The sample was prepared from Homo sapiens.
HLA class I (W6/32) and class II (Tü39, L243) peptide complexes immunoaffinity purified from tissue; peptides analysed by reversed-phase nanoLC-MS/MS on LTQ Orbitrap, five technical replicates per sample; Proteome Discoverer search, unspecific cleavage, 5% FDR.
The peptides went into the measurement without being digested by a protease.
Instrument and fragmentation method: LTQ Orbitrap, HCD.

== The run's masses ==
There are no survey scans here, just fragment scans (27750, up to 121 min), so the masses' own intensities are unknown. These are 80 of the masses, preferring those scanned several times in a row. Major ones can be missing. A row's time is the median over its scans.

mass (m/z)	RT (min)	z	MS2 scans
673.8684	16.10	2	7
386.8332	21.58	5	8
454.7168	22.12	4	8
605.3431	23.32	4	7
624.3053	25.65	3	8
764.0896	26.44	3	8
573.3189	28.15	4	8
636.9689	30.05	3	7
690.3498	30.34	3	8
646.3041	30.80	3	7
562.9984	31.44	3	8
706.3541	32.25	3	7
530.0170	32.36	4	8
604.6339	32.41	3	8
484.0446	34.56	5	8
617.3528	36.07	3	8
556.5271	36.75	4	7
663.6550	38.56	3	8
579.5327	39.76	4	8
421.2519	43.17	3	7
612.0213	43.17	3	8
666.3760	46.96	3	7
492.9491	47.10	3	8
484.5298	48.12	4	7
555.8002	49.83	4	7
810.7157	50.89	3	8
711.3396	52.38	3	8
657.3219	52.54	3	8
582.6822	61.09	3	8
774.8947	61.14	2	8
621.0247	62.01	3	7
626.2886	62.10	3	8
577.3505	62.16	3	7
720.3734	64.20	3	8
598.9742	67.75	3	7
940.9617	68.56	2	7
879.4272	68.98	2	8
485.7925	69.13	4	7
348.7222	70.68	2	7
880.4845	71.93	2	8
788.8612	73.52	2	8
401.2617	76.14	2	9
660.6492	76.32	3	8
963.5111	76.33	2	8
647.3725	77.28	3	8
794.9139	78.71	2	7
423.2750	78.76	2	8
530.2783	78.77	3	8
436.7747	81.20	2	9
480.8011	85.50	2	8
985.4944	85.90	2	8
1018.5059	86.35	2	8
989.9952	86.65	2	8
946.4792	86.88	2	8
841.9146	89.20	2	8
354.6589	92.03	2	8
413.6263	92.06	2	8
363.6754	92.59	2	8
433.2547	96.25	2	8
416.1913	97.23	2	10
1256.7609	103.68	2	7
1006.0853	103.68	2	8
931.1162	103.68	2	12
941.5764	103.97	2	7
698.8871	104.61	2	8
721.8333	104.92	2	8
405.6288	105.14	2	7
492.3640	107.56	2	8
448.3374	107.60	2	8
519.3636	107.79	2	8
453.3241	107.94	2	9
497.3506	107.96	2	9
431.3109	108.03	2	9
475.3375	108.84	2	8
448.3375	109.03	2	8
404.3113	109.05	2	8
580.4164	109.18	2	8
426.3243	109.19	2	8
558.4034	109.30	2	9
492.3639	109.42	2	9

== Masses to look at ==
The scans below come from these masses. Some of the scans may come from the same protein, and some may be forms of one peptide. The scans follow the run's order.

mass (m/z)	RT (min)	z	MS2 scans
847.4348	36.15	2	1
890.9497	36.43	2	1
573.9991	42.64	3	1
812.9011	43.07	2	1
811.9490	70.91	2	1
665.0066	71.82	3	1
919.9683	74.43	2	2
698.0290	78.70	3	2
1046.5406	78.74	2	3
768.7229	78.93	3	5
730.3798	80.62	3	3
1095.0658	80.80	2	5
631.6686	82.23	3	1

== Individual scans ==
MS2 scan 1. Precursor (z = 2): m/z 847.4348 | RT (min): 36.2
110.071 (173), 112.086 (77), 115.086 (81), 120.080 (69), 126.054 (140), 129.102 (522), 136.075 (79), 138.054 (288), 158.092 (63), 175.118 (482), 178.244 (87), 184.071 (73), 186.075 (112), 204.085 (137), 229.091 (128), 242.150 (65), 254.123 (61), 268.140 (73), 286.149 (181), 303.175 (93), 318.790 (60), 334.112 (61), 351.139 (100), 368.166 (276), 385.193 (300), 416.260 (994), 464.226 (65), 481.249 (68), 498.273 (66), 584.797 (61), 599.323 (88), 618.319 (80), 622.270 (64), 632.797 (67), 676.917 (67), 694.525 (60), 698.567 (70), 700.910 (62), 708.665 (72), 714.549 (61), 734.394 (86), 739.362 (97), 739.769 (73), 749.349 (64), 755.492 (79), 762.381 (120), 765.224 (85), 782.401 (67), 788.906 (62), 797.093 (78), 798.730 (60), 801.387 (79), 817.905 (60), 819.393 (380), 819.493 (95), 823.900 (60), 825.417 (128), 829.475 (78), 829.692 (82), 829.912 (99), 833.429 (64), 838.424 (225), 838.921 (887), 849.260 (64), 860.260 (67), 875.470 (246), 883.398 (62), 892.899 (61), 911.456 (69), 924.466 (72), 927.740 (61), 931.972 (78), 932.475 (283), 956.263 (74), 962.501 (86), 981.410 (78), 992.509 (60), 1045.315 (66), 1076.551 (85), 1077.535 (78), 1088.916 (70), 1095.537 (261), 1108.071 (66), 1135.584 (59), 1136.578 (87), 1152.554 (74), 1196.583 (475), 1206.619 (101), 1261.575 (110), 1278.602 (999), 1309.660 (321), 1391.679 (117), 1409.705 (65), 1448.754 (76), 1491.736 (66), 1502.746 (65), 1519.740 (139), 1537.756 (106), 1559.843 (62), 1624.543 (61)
Sequences that fit:
1. NNRITYISNSDLQR - very strong
From: Toll-like receptor 2 (TLR2, O60603)
Peak annotations: 175.118 is y(1) | 303.175 is y(2) | 416.260 is y(3) | 618.319 is y(5) | 819.393 is y(7) | 932.475 is y(8) | 1095.537 is y(9) | 1196.583 is y(10) | 1309.660 is y(11) | 229.091 is b(2) | 385.193 is b(3) | 498.273 is b(4) | 599.323 is b(5) | 762.381 is b(6) | 875.470 is b(7) | 962.501 is b(8) | 1076.551 is b(9) | 1278.602 is b(11) | 1391.679 is b(12) | 1519.740 is b(13) | 158.092 is y(1)-NH3 | 286.149 is y(2)-NH3 | 801.387 is y(7)-H2O | 1077.535 is y(9)-H2O | 1448.754 is y(12)-NH3 | 368.166 is b(3)-NH3 | 481.249 is b(4)-NH3 | 1261.575 is b(11)-NH3 | 734.394 is a(6) | 838.424 is precursor-H2O(2+) | 838.921 is precursor-NH3(2+) | 242.150 is LQ internal | 112.086 is imm R-NH3 | 136.075 is imm Y

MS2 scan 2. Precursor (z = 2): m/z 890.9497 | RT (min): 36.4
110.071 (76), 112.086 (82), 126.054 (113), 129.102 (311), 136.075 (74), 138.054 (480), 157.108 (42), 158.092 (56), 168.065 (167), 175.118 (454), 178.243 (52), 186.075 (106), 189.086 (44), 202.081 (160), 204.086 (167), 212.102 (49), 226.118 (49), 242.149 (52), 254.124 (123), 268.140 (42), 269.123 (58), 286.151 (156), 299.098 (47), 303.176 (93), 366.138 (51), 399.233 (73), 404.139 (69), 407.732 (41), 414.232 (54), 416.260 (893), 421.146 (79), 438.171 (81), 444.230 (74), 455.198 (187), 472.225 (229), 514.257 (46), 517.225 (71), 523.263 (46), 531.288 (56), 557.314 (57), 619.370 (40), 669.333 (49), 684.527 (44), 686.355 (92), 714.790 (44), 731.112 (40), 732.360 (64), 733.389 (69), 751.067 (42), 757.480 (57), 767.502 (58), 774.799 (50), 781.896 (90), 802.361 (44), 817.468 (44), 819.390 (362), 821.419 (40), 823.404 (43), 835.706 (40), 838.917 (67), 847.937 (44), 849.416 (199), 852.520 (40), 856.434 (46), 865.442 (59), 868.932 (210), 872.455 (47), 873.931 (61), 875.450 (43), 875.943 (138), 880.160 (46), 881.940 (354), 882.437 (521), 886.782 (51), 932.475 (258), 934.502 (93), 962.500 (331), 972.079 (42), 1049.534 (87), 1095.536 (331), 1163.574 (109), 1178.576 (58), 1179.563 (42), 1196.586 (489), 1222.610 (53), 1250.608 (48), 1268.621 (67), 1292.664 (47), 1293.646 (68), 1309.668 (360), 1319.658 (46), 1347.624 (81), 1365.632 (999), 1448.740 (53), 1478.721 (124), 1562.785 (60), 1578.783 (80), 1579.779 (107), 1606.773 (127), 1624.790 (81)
Relative to scan 1, this peptide measures about 87.03 Da heavier. The peaks in common include that scan's y(1), y(2), y(3), y(7), y(8), y(9), y(10) and y(11). Moved by the same mass: that scan's b(3) to 472.225 (b(4) here), b(5) to 686.355 (b(6) here), b(6) to 849.416 (b(7) here), b(7) to 962.500 (b(8) here), b(8) to 1049.534 (b(9) here).
Sequences that fit:
1. SNNRITYISNSDLQR - very strong
From: Toll-like receptor 2 (TLR2, O60603)
Peak annotations: 175.118 is y(1) | 303.176 is y(2) | 416.260 is y(3) | 531.288 is y(4) | 732.360 is y(6) | 819.390 is y(7) | 932.475 is y(8) | 1095.536 is y(9) | 1196.586 is y(10) | 1309.668 is y(11) | 733.389 is y(12)(2+) | 202.081 is b(2) | 472.225 is b(4) | 686.355 is b(6) | 849.416 is b(7) | 962.500 is b(8) | 1049.534 is b(9) | 1163.574 is b(10) | 1250.608 is b(11) | 1365.632 is b(12) | 1478.721 is b(13) | 1606.773 is b(14) | 157.108 is y(1)-H2O | 158.092 is y(1)-NH3 | 286.151 is y(2)-NH3 | 399.233 is y(3)-NH3 | 514.257 is y(4)-NH3 | 802.361 is y(7)-NH3 | 1178.576 is y(10)-H2O | 1179.563 is y(10)-NH3 | 1448.740 is y(12)-NH3 | 1562.785 is y(13)-NH3 | 781.896 is y(13)-NH3(2+) | 838.917 is y(14)-NH3(2+) | 299.098 is b(3)-NH3 | 455.198 is b(4)-NH3 | 669.333 is b(6)-NH3 | 1347.624 is b(12)-H2O | 444.230 is a(4) | 821.419 is a(7) | 934.502 is a(8) | 1222.610 is a(11) | 1578.783 is a(14) | 881.940 is precursor-H2O(2+) | 882.437 is precursor-NH3(2+) | 242.149 is LQ internal | 404.139 is SNSD internal | 112.086 is imm R-NH3 | 136.075 is imm Y | 1579.779 is a(14) 13C

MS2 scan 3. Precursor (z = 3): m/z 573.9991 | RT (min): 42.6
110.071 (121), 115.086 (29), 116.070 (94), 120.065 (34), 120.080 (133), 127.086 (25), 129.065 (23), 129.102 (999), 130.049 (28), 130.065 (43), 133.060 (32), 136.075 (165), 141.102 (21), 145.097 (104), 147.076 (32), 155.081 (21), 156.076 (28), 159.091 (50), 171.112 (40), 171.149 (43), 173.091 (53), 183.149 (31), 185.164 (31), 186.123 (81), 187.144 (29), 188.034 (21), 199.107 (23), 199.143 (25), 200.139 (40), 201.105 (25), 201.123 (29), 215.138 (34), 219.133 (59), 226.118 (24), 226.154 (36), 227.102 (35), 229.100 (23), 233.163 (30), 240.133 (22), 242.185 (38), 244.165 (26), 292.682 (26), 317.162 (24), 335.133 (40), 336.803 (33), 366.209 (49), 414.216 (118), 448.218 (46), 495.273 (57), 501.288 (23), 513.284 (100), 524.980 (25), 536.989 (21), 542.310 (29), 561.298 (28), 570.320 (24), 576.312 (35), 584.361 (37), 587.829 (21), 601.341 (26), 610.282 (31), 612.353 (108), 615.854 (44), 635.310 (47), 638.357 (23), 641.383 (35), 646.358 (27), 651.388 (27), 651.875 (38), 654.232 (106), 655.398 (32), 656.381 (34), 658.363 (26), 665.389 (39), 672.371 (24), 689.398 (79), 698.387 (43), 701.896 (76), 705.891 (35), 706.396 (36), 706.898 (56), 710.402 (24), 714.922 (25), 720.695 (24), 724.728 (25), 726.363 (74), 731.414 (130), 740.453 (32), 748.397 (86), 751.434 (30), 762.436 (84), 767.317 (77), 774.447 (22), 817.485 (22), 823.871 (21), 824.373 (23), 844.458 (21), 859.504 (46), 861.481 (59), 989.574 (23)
Sequences that fit:
1. TAKGYNLLKPMGKVVT - very strong
From: Synaptic vesicle membrane protein VAT-1 homolog (VAT1, Q99536)
Peak annotations: 120.065 is y(1) | 219.133 is y(2) | 731.414 is y(7) | 366.209 is y(7)(2+) | 859.504 is y(8) | 710.402 is y(13)(2+) | 774.447 is y(14)(2+) | 173.091 is b(2) | 635.310 is b(6) | 748.397 is b(7) | 861.481 is b(8) | 989.574 is b(9) | 701.896 is b(13)(2+) | 751.434 is b(14)(2+) | 201.123 is y(2)-H2O | 215.138 is y(4)-NH3(2+) | 155.081 is b(2)-H2O | 844.458 is b(8)-NH3 | 145.097 is a(2) | 317.162 is MGK internal | 335.133 is GYN internal | 414.216 is KPMG internal | 448.218 is GYNL internal | 513.284 is PMGKV internal | 612.353 is PMGKVV internal | 136.075 is imm Y

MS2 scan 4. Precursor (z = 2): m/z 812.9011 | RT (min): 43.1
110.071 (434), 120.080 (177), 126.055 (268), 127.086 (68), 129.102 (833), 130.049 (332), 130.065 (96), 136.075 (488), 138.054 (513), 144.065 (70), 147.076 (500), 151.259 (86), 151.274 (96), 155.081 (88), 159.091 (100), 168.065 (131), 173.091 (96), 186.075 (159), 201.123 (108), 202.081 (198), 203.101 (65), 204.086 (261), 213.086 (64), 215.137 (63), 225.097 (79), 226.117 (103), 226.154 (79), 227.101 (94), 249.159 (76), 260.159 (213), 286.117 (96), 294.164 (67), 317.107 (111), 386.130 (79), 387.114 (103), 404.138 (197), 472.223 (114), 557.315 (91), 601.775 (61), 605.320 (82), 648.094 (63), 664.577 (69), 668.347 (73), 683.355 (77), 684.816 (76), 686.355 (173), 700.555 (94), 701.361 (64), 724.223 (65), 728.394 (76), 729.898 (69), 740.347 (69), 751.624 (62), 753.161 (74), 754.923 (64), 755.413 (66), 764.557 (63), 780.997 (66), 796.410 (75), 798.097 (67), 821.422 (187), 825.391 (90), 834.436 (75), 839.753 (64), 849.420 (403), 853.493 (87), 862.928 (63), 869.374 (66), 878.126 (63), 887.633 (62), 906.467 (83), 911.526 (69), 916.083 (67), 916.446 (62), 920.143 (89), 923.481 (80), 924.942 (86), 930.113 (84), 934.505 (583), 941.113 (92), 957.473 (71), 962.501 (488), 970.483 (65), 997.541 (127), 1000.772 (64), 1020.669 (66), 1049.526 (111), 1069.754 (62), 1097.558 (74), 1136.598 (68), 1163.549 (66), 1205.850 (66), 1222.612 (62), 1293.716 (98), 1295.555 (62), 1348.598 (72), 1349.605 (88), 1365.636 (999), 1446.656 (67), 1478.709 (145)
Relative to scan 2, this peptide measures about 156.10 Da lighter. Shared peaks include that scan's b(2), b(4), b(6), b(7), b(8), b(9), b(12) and b(13). Moved by the same mass: that scan's y(2) to 147.076 (y(1) here), y(3) to 260.159 (y(2) here).
Sequences that fit:
1. SNNRITYISNSDLQ - very strong
From: Toll-like receptor 2 (TLR2, O60603)
Peak annotations: 147.076 is y(1) | 260.159 is y(2) | 202.081 is b(2) | 472.223 is b(4) | 686.355 is b(6) | 849.420 is b(7) | 962.501 is b(8) | 1049.526 is b(9) | 1365.636 is b(12) | 1478.709 is b(13) | 130.049 is y(1)-NH3 | 668.347 is b(6)-H2O | 1348.598 is b(12)-NH3 | 821.422 is a(7) | 934.505 is a(8) | 317.107 is NSD internal | 404.138 is SNSD internal | 136.075 is imm Y | 1349.605 is b(12)-NH3 13C

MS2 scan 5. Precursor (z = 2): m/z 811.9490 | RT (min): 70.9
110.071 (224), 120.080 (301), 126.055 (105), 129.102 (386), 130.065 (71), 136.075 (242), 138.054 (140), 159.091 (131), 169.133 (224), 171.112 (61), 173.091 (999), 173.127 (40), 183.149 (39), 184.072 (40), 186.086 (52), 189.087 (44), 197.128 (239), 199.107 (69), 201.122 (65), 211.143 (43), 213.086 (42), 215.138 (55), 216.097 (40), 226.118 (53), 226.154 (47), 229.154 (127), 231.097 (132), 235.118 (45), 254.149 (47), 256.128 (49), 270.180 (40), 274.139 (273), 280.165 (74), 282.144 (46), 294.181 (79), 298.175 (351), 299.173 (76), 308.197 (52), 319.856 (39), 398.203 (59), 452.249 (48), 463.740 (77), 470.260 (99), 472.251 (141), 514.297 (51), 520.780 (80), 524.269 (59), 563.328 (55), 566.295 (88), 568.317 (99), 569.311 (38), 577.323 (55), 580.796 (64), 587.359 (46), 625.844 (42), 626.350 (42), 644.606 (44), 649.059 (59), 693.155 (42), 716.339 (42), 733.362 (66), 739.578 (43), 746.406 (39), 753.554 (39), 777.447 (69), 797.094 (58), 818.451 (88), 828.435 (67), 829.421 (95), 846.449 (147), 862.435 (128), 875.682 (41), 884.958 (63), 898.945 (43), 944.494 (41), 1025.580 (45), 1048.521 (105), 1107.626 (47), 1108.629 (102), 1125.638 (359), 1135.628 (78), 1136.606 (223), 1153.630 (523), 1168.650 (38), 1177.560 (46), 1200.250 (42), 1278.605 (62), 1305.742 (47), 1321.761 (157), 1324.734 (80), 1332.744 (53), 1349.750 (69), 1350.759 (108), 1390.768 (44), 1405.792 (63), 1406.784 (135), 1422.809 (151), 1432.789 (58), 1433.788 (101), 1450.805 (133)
Sequences that fit:
1. QGLYDRLPPLPVTPG - very strong
From: Synaptic vesicle membrane protein VAT-1 homolog (VAT1, Q99536)
Peak annotations: 173.091 is y(2) | 274.139 is y(3) | 470.260 is y(5) | 777.447 is y(8) | 1324.734 is y(12) | 186.086 is b(2) | 299.173 is b(3) | 733.362 is b(6) | 846.449 is b(7) | 472.251 is b(8)(2+) | 520.780 is b(9)(2+) | 1153.630 is b(10) | 577.323 is b(10)(2+) | 625.844 is b(11)(2+) | 1349.750 is b(12) | 1450.805 is b(13) | 256.128 is y(3)-H2O | 452.249 is y(5)-H2O | 282.144 is b(3)-NH3 | 716.339 is b(6)-NH3 | 828.435 is b(7)-H2O | 829.421 is b(7)-NH3 | 463.740 is b(8)-NH3(2+) | 1135.628 is b(10)-H2O | 1136.606 is b(10)-NH3 | 568.317 is b(10)-H2O(2+) | 1332.744 is b(12)-NH3 | 1432.789 is b(13)-H2O | 1433.788 is b(13)-NH3 | 818.451 is a(7) | 1125.638 is a(10) | 1321.761 is a(12) | 1422.809 is a(13) | 169.133 is PV-CO internal | 171.112 is GL internal | 173.127 is VT-CO internal | 183.149 is LP-CO internal | 197.128 is PV internal | 199.107 is TP internal | 201.122 is VT internal | 211.143 is LP internal | 280.165 is PVT-H2O internal | 298.175 is PVT internal | 308.197 is LPP internal | 136.075 is imm Y | 626.350 is b(11)(2+) 13C | 1350.759 is b(12) 13C
Probably co-isolated: HPEKGYLFWTEWGQYPRIE, 3+, precursor 812.73. Ions: 235.118 is b(2) | 514.297 is y(4) | 862.435 is y(7) | 1048.521 is y(8) | 1177.560 is y(9) | 1278.605 is y(10)

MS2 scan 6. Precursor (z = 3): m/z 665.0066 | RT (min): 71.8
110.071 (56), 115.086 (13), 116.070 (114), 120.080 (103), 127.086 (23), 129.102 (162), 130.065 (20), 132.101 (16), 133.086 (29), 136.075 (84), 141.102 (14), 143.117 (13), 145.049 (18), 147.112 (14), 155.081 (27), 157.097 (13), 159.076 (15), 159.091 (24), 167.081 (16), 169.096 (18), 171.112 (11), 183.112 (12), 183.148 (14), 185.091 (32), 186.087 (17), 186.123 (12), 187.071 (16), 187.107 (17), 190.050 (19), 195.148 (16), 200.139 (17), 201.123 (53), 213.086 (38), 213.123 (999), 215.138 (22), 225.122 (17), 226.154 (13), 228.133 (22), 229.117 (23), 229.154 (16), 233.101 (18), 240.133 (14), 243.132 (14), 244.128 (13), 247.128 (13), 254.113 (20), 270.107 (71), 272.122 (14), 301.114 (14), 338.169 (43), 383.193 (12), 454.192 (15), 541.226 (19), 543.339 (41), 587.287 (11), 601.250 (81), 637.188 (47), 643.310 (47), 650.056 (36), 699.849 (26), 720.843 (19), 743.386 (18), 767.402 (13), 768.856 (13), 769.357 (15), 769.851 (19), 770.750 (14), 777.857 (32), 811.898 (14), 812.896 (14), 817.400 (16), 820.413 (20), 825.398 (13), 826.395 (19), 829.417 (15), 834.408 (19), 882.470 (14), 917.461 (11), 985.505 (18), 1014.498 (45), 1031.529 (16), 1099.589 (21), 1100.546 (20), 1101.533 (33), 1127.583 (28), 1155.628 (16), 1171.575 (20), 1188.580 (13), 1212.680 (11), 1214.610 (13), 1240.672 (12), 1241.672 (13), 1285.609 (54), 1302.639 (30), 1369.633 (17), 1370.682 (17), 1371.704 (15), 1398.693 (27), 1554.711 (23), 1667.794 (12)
Sequences that fit:
1. GPDPSSPAFRIEDANLIPP - very strong
From: Thrombospondin-1 (THBS1, P07996)
Peak annotations: 116.070 is y(1) | 213.123 is y(2) | 155.081 is b(2) | 270.107 is b(3) | 454.192 is b(5) | 541.226 is b(6) | 1369.633 is b(13) | 720.843 is b(14)(2+) | 1554.711 is b(15) | 777.857 is b(15)(2+) | 1667.794 is b(16) | 834.408 is b(16)(2+) | 768.856 is b(15)-H2O(2+) | 825.398 is b(16)-H2O(2+) | 127.086 is a(2) | 141.102 is PA-CO internal | 157.097 is PS-CO internal | 159.076 is DA-CO internal | 167.081 is PS-H2O internal | 169.096 is PA internal | 185.091 is PS internal | 186.087 is AN internal | 187.071 is DA internal | 200.139 is NL-CO internal | 213.086 is PD internal | 215.138 is IE-CO internal | 225.122 is IE-H2O internal | 228.133 is NL internal | 243.132 is IE internal | 254.113 is PSS-H2O internal | 272.122 is PSS internal | 301.114 is DAN internal | 120.080 is imm F | 769.357 is b(15)-H2O(2+) 13C

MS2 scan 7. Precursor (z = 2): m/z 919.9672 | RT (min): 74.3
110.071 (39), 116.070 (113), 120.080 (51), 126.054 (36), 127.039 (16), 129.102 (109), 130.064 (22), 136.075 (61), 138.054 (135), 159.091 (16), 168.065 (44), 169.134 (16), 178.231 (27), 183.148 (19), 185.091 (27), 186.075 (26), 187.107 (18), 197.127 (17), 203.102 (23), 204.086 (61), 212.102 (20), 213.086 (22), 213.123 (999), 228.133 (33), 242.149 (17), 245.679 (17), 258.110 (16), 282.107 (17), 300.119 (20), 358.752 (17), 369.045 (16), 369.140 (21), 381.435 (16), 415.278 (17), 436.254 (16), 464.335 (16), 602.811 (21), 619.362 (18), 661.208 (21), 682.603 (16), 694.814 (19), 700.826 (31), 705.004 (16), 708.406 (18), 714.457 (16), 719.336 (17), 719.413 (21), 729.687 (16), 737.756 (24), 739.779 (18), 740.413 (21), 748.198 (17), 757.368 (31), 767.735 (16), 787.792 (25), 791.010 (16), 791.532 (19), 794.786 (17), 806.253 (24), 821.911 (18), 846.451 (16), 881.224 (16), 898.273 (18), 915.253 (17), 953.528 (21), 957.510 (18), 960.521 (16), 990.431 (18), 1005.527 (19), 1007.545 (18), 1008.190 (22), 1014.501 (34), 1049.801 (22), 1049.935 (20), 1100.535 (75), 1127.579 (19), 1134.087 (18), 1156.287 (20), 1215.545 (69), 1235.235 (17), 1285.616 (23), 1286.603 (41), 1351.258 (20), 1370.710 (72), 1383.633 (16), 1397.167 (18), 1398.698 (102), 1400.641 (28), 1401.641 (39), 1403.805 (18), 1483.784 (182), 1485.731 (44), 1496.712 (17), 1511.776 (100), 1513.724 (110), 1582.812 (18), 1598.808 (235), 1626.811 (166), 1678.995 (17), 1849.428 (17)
Compared with scan 6, this peptide measures about 154.08 Da lighter. The peaks in common include scan 6's y(1) and y(2). Shifted by that mass, divided by the ion's charge: that scan's b(5) to 300.119 (b(3) here), b(15) to 1400.641 (b(13) here), b(15)(2+) to 700.826 (b(13)(2+) here), b(16) to 1513.724 (b(14) here), b(16)(2+) to 757.368 (b(14)(2+) here).
Sequences that fit:
1. DPSSPAFRIEDANLIPP - very strong
From: Thrombospondin-1 (THBS1, P07996)
Peak annotations: 116.070 is y(1) | 213.123 is y(2) | 213.086 is b(2) | 300.119 is b(3) | 1100.535 is b(10) | 1286.603 is b(12) | 1400.641 is b(13) | 700.826 is b(13)(2+) | 1513.724 is b(14) | 757.368 is b(14)(2+) | 1626.811 is b(15) | 282.107 is b(3)-H2O | 369.140 is b(4)-H2O | 1496.712 is b(14)-NH3 | 185.091 is a(2) | 1485.731 is a(14) | 1598.808 is a(15) | 228.133 is NL internal | 120.080 is imm F | 1401.641 is b(13) 13C

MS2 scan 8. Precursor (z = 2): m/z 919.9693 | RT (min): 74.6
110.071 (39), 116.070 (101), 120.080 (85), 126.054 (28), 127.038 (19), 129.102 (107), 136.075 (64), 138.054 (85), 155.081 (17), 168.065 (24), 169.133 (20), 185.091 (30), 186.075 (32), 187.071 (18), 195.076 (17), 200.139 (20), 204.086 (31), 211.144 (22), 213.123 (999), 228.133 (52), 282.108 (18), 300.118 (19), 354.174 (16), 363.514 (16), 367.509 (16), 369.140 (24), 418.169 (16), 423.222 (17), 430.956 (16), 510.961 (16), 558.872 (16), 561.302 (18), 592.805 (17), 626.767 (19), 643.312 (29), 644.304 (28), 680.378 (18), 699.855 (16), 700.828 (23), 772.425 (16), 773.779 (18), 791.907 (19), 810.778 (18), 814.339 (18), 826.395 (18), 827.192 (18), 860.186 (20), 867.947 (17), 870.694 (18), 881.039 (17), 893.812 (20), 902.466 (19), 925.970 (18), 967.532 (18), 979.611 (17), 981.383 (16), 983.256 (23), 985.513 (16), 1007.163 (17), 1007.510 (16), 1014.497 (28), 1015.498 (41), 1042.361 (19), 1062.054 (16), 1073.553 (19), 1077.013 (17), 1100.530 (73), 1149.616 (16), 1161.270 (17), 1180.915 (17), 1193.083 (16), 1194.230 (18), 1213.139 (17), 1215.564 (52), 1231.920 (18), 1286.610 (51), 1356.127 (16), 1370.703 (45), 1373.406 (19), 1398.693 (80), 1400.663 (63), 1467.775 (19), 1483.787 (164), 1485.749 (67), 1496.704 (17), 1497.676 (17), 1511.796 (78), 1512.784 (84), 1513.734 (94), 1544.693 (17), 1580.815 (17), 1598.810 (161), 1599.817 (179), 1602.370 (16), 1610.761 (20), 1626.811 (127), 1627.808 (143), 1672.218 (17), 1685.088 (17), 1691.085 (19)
The same precursor as scan 7 and at about the same time. Recurring here: that scan's b(10), b(12), b(13), b(13)(2+), b(14), b(15), y(1) and y(2).
Sequences that fit:
1. DPSSPAFRIEDANLIPP - very strong
From: Thrombospondin-1 (THBS1, P07996)
Peak annotations: 116.070 is y(1) | 213.123 is y(2) | 300.118 is b(3) | 1100.530 is b(10) | 1215.564 is b(11) | 1286.610 is b(12) | 1400.663 is b(13) | 700.828 is b(13)(2+) | 1513.734 is b(14) | 1626.811 is b(15) | 195.076 is b(2)-H2O | 282.108 is b(3)-H2O | 369.140 is b(4)-H2O | 1496.704 is b(14)-NH3 | 185.091 is a(2) | 1598.810 is a(15) | 187.071 is DA internal | 200.139 is NL-CO internal | 211.144 is IP internal | 228.133 is NL internal | 120.080 is imm F | 1599.817 is a(15) 13C | 1627.808 is b(15) 13C

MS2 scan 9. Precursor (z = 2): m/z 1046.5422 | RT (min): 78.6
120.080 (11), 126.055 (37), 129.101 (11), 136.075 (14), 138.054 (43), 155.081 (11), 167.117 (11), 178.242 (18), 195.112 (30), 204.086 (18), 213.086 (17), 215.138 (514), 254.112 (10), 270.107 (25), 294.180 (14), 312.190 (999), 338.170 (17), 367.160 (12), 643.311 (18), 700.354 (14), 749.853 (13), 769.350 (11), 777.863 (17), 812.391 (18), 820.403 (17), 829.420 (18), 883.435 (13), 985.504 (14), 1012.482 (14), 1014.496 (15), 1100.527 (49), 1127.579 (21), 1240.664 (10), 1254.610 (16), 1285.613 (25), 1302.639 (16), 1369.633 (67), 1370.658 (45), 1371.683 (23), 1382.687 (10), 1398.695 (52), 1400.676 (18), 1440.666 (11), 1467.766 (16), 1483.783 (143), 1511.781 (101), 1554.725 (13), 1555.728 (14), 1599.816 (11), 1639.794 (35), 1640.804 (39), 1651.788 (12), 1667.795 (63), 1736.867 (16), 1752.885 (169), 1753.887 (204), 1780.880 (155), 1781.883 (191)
Compared with scan 6, this peptide measures about 99.07 Da heavier. The peaks in common include scan 6's b(2), b(3), b(13), b(15), b(15)(2+) and b(16). Moved by the same mass: scan 6's y(1) to 215.138 (y(2) here), y(2) to 312.190 (y(3) here).
Sequences that fit:
1. GPDPSSPAFRIEDANLIPPV - very strong
From: Thrombospondin-1 (THBS1, P07996)
Peak annotations: 215.138 is y(2) | 312.190 is y(3) | 155.081 is b(2) | 270.107 is b(3) | 367.160 is b(4) | 1012.482 is b(10) | 1254.610 is b(12) | 1369.633 is b(13) | 1440.666 is b(14) | 1554.725 is b(15) | 777.863 is b(15)(2+) | 1667.795 is b(16) | 1780.880 is b(17) | 294.180 is y(3)-H2O | 769.350 is b(15)-NH3(2+) | 1639.794 is a(16) | 1752.885 is a(17) | 167.117 is PP-CO internal | 195.112 is PP internal | 213.086 is PD internal | 120.080 is imm F | 1555.728 is b(15) 13C | 1640.804 is a(16) 13C | 1753.887 is a(17) 13C | 1781.883 is b(17) 13C

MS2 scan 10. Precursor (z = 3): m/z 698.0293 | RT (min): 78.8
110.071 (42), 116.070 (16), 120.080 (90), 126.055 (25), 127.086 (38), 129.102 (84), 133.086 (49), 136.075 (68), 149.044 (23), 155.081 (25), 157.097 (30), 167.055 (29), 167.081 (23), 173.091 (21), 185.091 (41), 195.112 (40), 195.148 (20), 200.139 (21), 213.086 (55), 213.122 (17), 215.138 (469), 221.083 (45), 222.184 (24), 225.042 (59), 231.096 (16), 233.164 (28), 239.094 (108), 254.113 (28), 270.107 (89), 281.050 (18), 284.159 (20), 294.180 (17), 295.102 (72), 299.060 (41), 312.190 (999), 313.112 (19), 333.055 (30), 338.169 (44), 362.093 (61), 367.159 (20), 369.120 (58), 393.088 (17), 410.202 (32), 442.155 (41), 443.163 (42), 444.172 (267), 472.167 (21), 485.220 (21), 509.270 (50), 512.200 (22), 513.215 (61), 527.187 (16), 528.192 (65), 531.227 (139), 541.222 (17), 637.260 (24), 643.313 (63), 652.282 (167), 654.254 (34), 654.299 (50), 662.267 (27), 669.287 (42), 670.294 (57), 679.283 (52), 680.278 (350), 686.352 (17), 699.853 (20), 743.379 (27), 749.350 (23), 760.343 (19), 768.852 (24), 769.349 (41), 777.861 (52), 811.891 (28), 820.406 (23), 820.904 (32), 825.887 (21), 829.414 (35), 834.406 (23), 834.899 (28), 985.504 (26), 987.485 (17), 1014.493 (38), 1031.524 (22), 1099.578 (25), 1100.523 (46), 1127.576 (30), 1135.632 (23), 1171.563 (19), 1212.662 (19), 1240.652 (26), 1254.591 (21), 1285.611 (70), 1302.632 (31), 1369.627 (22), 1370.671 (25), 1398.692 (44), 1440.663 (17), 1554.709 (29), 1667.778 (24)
Same neutral mass as scan 9, in a different charge state and at about the same time. Recurring here: that scan's b(12), b(13), b(14), b(15), b(15)(2+), b(16), y(2) and y(3).
Sequences that fit:
1. GPDPSSPAFRIEDANLIPPV - very strong
From: Thrombospondin-1 (THBS1, P07996)
Peak annotations: 215.138 is y(2) | 312.190 is y(3) | 155.081 is b(2) | 270.107 is b(3) | 367.159 is b(4) | 541.222 is b(6) | 1254.591 is b(12) | 1369.627 is b(13) | 1440.663 is b(14) | 1554.709 is b(15) | 777.861 is b(15)(2+) | 1667.778 is b(16) | 834.406 is b(16)(2+) | 294.180 is y(3)-H2O | 768.852 is b(15)-H2O(2+) | 769.349 is b(15)-NH3(2+) | 825.887 is b(16)-NH3(2+) | 127.086 is a(2) | 120.080 is imm F

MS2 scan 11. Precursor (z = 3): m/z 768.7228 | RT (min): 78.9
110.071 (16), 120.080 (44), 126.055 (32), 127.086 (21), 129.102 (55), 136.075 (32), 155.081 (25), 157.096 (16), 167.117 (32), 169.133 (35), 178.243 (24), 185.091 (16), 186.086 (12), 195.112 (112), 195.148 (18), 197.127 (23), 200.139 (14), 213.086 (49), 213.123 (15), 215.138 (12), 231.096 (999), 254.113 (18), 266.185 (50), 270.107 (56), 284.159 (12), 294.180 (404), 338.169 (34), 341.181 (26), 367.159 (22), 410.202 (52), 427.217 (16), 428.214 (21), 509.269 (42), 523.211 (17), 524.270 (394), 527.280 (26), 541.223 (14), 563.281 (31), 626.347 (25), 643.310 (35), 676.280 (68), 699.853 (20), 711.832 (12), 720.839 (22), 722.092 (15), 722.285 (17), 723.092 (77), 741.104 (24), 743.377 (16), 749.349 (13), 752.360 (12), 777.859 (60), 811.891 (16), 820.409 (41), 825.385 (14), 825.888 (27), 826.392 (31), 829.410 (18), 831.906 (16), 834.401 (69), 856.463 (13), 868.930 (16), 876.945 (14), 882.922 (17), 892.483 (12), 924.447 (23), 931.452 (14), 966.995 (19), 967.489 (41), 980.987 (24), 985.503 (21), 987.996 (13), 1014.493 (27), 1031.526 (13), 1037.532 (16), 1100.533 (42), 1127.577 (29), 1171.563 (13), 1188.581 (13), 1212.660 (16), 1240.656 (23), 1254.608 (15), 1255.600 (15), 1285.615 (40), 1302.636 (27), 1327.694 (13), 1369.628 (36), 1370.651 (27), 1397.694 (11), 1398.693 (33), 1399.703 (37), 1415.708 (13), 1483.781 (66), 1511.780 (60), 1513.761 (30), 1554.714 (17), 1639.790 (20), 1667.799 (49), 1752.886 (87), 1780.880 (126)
Relative to scan 9, the neutral mass is about 212.08 Da heavier. Shared peaks include that scan's b(3), b(4), b(12), b(13), b(15), b(15)(2+), b(16) and b(17). Moved by the same mass: scan 9's y(2) to 427.217 (y(4) here), y(3) to 524.270 (y(5) here).
Sequences that fit:
1. GPDPSSPAFRIEDANLIPPVPD - very strong
From: Thrombospondin-1 (THBS1, P07996)
Peak annotations: 231.096 is y(2) | 427.217 is y(4) | 524.270 is y(5) | 155.081 is b(2) | 270.107 is b(3) | 367.159 is b(4) | 541.223 is b(6) | 563.281 is b(11)(2+) | 1254.608 is b(12) | 1369.628 is b(13) | 720.839 is b(14)(2+) | 1554.714 is b(15) | 777.859 is b(15)(2+) | 1667.799 is b(16) | 834.401 is b(16)(2+) | 1780.880 is b(17) | 987.996 is b(19)(2+) | 1037.532 is b(20)(2+) | 213.086 is y(2)-H2O | 523.211 is b(6)-H2O | 711.832 is b(14)-H2O(2+) | 825.888 is b(16)-NH3(2+) | 127.086 is a(2) | 1639.790 is a(16) | 1752.886 is a(17) | 157.096 is PS-CO internal | 167.117 is PP-CO internal | 169.133 is PV-CO internal | 185.091 is PS internal | 186.086 is AN internal | 195.112 is PP internal | 197.127 is PV internal | 294.180 is PPV internal | 120.080 is imm F | 826.392 is b(16)-NH3(2+) 13C | 1255.600 is b(12) 13C

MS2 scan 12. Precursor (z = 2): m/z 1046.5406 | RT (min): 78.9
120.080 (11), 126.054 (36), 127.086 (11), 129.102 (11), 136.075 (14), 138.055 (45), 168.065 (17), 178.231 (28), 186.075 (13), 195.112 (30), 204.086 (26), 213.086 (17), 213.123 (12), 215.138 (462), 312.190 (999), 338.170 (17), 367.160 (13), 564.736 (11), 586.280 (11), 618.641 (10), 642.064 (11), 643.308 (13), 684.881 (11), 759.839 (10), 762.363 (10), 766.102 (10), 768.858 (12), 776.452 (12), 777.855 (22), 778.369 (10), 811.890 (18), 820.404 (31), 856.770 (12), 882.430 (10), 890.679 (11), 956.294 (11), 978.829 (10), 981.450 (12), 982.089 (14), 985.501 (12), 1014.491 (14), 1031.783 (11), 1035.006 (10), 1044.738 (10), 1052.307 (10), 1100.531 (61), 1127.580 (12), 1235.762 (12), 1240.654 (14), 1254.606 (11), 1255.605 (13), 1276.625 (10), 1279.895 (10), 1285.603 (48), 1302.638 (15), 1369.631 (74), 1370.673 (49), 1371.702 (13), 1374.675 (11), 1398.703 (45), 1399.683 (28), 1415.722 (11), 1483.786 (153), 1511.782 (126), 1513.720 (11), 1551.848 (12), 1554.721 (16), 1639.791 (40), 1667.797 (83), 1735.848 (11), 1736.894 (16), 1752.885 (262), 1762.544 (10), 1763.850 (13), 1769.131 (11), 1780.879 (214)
Same neutral mass as scan 10, at another charge and at about the same time. The peaks in common include that scan's b(4), b(12), b(13), b(15), b(15)(2+), b(16), y(2) and y(3).
Sequences that fit:
1. GPDPSSPAFRIEDANLIPPV - strong
From: Thrombospondin-1 (THBS1, P07996)
Peak annotations: 215.138 is y(2) | 312.190 is y(3) | 1551.848 is y(14) | 367.160 is b(4) | 1254.606 is b(12) | 1369.631 is b(13) | 1554.721 is b(15) | 777.855 is b(15)(2+) | 1667.797 is b(16) | 1780.879 is b(17) | 768.858 is b(15)-H2O(2+) | 1763.850 is b(17)-NH3 | 882.430 is b(17)-NH3(2+) | 127.086 is a(2) | 1639.791 is a(16) | 1752.885 is a(17) | 195.112 is PP internal | 213.086 is PD internal | 120.080 is imm F | 1255.605 is b(12) 13C

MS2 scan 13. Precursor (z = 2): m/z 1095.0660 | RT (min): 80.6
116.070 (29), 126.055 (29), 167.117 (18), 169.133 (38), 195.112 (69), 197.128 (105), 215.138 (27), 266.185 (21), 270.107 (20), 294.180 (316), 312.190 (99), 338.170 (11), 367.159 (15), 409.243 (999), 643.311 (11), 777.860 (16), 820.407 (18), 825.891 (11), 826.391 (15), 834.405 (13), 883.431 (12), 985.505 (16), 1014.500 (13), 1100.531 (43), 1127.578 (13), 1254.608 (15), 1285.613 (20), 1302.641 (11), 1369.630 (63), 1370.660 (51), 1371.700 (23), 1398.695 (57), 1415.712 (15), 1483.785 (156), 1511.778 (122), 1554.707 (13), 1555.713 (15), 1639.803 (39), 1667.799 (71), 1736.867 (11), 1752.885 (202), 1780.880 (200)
Against scan 9, this peptide measures about 97.05 Da heavier. The peaks in common include that scan's b(3), b(4), b(12), b(13), b(15), b(15)(2+), b(16) and b(17). Moved by the same mass: scan 9's y(2) to 312.190 (y(3) here), y(3) to 409.243 (y(4) here).
Sequences that fit:
1. GPDPSSPAFRIEDANLIPPVP - very strong
From: Thrombospondin-1 (THBS1, P07996)
Peak annotations: 116.070 is y(1) | 215.138 is y(2) | 312.190 is y(3) | 409.243 is y(4) | 270.107 is b(3) | 367.159 is b(4) | 1254.608 is b(12) | 1369.630 is b(13) | 1554.707 is b(15) | 777.860 is b(15)(2+) | 1667.799 is b(16) | 834.405 is b(16)(2+) | 1780.880 is b(17) | 197.128 is y(2)-H2O | 294.180 is y(3)-H2O | 825.891 is b(16)-NH3(2+) | 1639.803 is a(16) | 1752.885 is a(17) | 167.117 is PP-CO internal | 195.112 is PP internal | 826.391 is b(16)-NH3(2+) 13C | 1555.713 is b(15) 13C

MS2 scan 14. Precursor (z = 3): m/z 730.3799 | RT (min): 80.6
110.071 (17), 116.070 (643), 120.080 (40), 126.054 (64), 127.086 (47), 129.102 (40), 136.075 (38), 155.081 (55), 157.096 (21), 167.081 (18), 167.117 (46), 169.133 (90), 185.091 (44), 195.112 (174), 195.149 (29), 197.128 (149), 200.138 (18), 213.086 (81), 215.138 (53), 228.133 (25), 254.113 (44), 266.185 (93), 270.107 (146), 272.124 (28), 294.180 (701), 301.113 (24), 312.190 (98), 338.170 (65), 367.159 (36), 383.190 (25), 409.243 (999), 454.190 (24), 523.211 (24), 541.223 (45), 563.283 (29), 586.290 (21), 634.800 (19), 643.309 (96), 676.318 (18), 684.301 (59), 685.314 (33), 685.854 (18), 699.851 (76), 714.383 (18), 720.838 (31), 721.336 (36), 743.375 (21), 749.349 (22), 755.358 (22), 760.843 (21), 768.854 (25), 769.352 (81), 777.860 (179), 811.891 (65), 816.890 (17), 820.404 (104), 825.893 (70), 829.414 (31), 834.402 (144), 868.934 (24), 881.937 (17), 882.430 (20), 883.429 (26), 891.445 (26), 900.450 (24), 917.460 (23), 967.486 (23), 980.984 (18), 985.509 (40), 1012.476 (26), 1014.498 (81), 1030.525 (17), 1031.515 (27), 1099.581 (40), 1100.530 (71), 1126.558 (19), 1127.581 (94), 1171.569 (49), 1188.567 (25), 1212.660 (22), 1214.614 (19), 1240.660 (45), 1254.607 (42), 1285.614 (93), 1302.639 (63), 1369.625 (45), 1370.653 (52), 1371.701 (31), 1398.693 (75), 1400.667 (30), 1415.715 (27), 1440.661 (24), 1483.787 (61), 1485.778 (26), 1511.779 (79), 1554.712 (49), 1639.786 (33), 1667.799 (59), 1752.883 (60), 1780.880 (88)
The same neutral mass as scan 13, at another charge and at about the same time. Shared peaks include scan 13's b(15)(2+), b(16), b(16)(2+), b(17), y(1), y(2), y(3) and y(4).
Sequences that fit:
1. GPDPSSPAFRIEDANLIPPVP - very strong
From: Thrombospondin-1 (THBS1, P07996)
Peak annotations: 116.070 is y(1) | 215.138 is y(2) | 312.190 is y(3) | 409.243 is y(4) | 155.081 is b(2) | 270.107 is b(3) | 367.159 is b(4) | 454.190 is b(5) | 541.223 is b(6) | 1012.476 is b(10) | 563.283 is b(11)(2+) | 1254.607 is b(12) | 1369.625 is b(13) | 685.314 is b(13)(2+) | 1440.661 is b(14) | 720.838 is b(14)(2+) | 1554.712 is b(15) | 777.860 is b(15)(2+) | 1667.799 is b(16) | 834.402 is b(16)(2+) | 1780.880 is b(17) | 197.128 is y(2)-H2O | 294.180 is y(3)-H2O | 523.211 is b(6)-H2O | 676.318 is b(13)-H2O(2+) | 768.854 is b(15)-H2O(2+) | 769.352 is b(15)-NH3(2+) | 825.893 is b(16)-NH3(2+) | 881.937 is b(17)-H2O(2+) | 882.430 is b(17)-NH3(2+) | 127.086 is a(2) | 1752.883 is a(17) | 157.096 is PS-CO internal | 167.081 is PS-H2O internal | 167.117 is PP-CO internal | 185.091 is PS internal | 195.112 is PP internal | 200.138 is NL-CO internal | 213.086 is PD internal | 228.133 is NL internal | 254.113 is PSS-H2O internal | 272.124 is PSS internal | 301.113 is DAN internal | 120.080 is imm F | 721.336 is b(14)(2+) 13C

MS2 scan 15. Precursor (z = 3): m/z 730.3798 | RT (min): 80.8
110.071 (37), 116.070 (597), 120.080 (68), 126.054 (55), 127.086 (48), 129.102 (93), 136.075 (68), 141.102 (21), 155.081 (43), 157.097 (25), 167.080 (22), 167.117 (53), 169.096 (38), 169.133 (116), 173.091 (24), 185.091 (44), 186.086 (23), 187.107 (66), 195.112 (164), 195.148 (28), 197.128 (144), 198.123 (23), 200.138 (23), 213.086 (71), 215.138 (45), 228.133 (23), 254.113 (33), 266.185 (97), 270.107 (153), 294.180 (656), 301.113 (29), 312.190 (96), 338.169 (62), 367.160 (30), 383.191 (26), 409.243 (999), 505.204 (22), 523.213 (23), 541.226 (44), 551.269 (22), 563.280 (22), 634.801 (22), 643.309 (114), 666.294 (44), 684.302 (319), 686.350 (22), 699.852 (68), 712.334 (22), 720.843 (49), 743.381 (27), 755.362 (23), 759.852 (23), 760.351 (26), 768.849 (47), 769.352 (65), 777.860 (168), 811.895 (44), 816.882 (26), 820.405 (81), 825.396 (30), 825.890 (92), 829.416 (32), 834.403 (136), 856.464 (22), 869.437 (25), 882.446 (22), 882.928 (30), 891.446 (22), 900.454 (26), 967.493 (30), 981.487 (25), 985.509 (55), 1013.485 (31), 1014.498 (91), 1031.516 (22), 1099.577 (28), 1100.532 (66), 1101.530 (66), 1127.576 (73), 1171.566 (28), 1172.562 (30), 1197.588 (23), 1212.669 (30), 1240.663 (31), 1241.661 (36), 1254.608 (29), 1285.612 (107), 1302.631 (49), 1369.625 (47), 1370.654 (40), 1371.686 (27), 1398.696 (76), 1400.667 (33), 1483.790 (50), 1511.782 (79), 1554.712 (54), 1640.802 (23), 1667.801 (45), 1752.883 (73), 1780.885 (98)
Same neutral mass as scan 13, in a different charge state and at about the same time. Shared peaks include scan 13's b(15)(2+), b(16), b(16)(2+), b(17), y(1), y(2), y(3) and y(4).
Sequences that fit:
1. GPDPSSPAFRIEDANLIPPVP - very strong
From: Thrombospondin-1 (THBS1, P07996)
Peak annotations: 116.070 is y(1) | 215.138 is y(2) | 312.190 is y(3) | 409.243 is y(4) | 155.081 is b(2) | 270.107 is b(3) | 367.160 is b(4) | 541.226 is b(6) | 563.280 is b(11)(2+) | 1254.608 is b(12) | 1369.625 is b(13) | 720.843 is b(14)(2+) | 1554.712 is b(15) | 777.860 is b(15)(2+) | 1667.801 is b(16) | 834.403 is b(16)(2+) | 1780.885 is b(17) | 197.128 is y(2)-H2O | 294.180 is y(3)-H2O | 523.213 is b(6)-H2O | 768.849 is b(15)-H2O(2+) | 769.352 is b(15)-NH3(2+) | 825.396 is b(16)-H2O(2+) | 825.890 is b(16)-NH3(2+) | 127.086 is a(2) | 1752.883 is a(17) | 141.102 is PA-CO internal | 157.097 is PS-CO internal | 167.080 is PS-H2O internal | 167.117 is PP-CO internal | 169.096 is PA internal | 185.091 is PS internal | 186.086 is AN internal | 195.112 is PP internal | 200.138 is NL-CO internal | 213.086 is PD internal | 228.133 is NL internal | 301.113 is DAN internal | 120.080 is imm F

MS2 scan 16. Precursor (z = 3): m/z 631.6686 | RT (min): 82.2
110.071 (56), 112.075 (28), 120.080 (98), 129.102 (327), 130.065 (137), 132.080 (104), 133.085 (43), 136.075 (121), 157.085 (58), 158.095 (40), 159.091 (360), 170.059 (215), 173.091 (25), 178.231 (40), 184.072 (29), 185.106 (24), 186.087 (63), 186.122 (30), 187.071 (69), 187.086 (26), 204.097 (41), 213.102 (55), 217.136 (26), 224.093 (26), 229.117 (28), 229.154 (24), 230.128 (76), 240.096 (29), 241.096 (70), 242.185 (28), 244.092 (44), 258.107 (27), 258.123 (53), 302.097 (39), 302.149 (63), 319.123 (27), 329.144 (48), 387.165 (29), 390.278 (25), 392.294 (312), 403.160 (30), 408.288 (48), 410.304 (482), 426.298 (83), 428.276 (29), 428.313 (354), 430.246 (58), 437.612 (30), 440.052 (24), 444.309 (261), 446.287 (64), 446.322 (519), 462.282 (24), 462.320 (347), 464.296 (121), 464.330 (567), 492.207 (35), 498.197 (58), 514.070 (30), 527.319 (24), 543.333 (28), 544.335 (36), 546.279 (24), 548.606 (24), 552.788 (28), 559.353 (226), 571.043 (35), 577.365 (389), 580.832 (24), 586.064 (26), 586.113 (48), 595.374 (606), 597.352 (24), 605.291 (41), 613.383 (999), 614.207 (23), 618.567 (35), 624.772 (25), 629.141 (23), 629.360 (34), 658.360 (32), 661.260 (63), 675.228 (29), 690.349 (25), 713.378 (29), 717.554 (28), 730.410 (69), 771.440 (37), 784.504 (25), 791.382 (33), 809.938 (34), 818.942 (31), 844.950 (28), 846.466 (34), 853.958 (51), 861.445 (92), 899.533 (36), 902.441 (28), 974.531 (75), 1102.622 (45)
Sequences that fit:
1. WAEQYLKIMGKILDQG - strong
From: Endoplasmic reticulum resident protein 29 (ERP29, P30040)
Peak annotations: 204.097 is y(2) | 319.123 is y(3) | 730.410 is y(7) | 861.445 is y(8) | 974.531 is y(9) | 1102.622 is y(10) | 853.958 is y(15)(2+) | 258.123 is b(2) | 387.165 is b(3) | 186.087 is y(2)-H2O | 187.071 is y(2)-NH3 | 302.097 is y(3)-NH3 | 713.378 is y(7)-NH3 | 844.950 is y(15)-H2O(2+) | 498.197 is b(4)-NH3 | 661.260 is b(5)-NH3 | 902.441 is b(7)-NH3 | 230.128 is a(2) | 136.075 is imm Y | 159.091 is imm W

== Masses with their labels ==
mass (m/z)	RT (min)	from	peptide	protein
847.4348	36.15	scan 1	NNRITYISNSDLQR	TLR2
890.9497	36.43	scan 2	SNNRITYISNSDLQR	TLR2
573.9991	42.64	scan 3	TAKGYNLLKPMGKVVT	VAT1
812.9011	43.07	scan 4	SNNRITYISNSDLQ	TLR2
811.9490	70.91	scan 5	QGLYDRLPPLPVTPG	VAT1
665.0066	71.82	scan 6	GPDPSSPAFRIEDANLIPP	THBS1
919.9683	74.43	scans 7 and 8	DPSSPAFRIEDANLIPP	THBS1
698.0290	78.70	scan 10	GPDPSSPAFRIEDANLIPPV	THBS1
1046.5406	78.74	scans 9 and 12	GPDPSSPAFRIEDANLIPPV	THBS1
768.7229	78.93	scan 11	GPDPSSPAFRIEDANLIPPVPD	THBS1
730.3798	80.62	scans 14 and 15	GPDPSSPAFRIEDANLIPPVP	THBS1
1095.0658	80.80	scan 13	GPDPSSPAFRIEDANLIPPVP	THBS1
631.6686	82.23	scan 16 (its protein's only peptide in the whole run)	WAEQYLKIMGKILDQG	ERP29 (rests on one peptide)

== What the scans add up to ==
- Scans 1, 2 and 4: 3 peptides of Toll-like receptor 2 (TLR2, O60603). These scans cover residues 60-74 of its 784 residues.
- Scans 3 and 5: 2 peptides of Synaptic vesicle membrane protein VAT-1 homolog (VAT1, Q99536). These scans cover residues 97-111 and 269-284 of its 393 residues.
- Scans 6, 7, 8, 9, 10, 11, 12, 13, 14 and 15: 5 peptides of Thrombospondin-1 (THBS1, P07996). These scans cover residues 51-72 of its 1170 residues.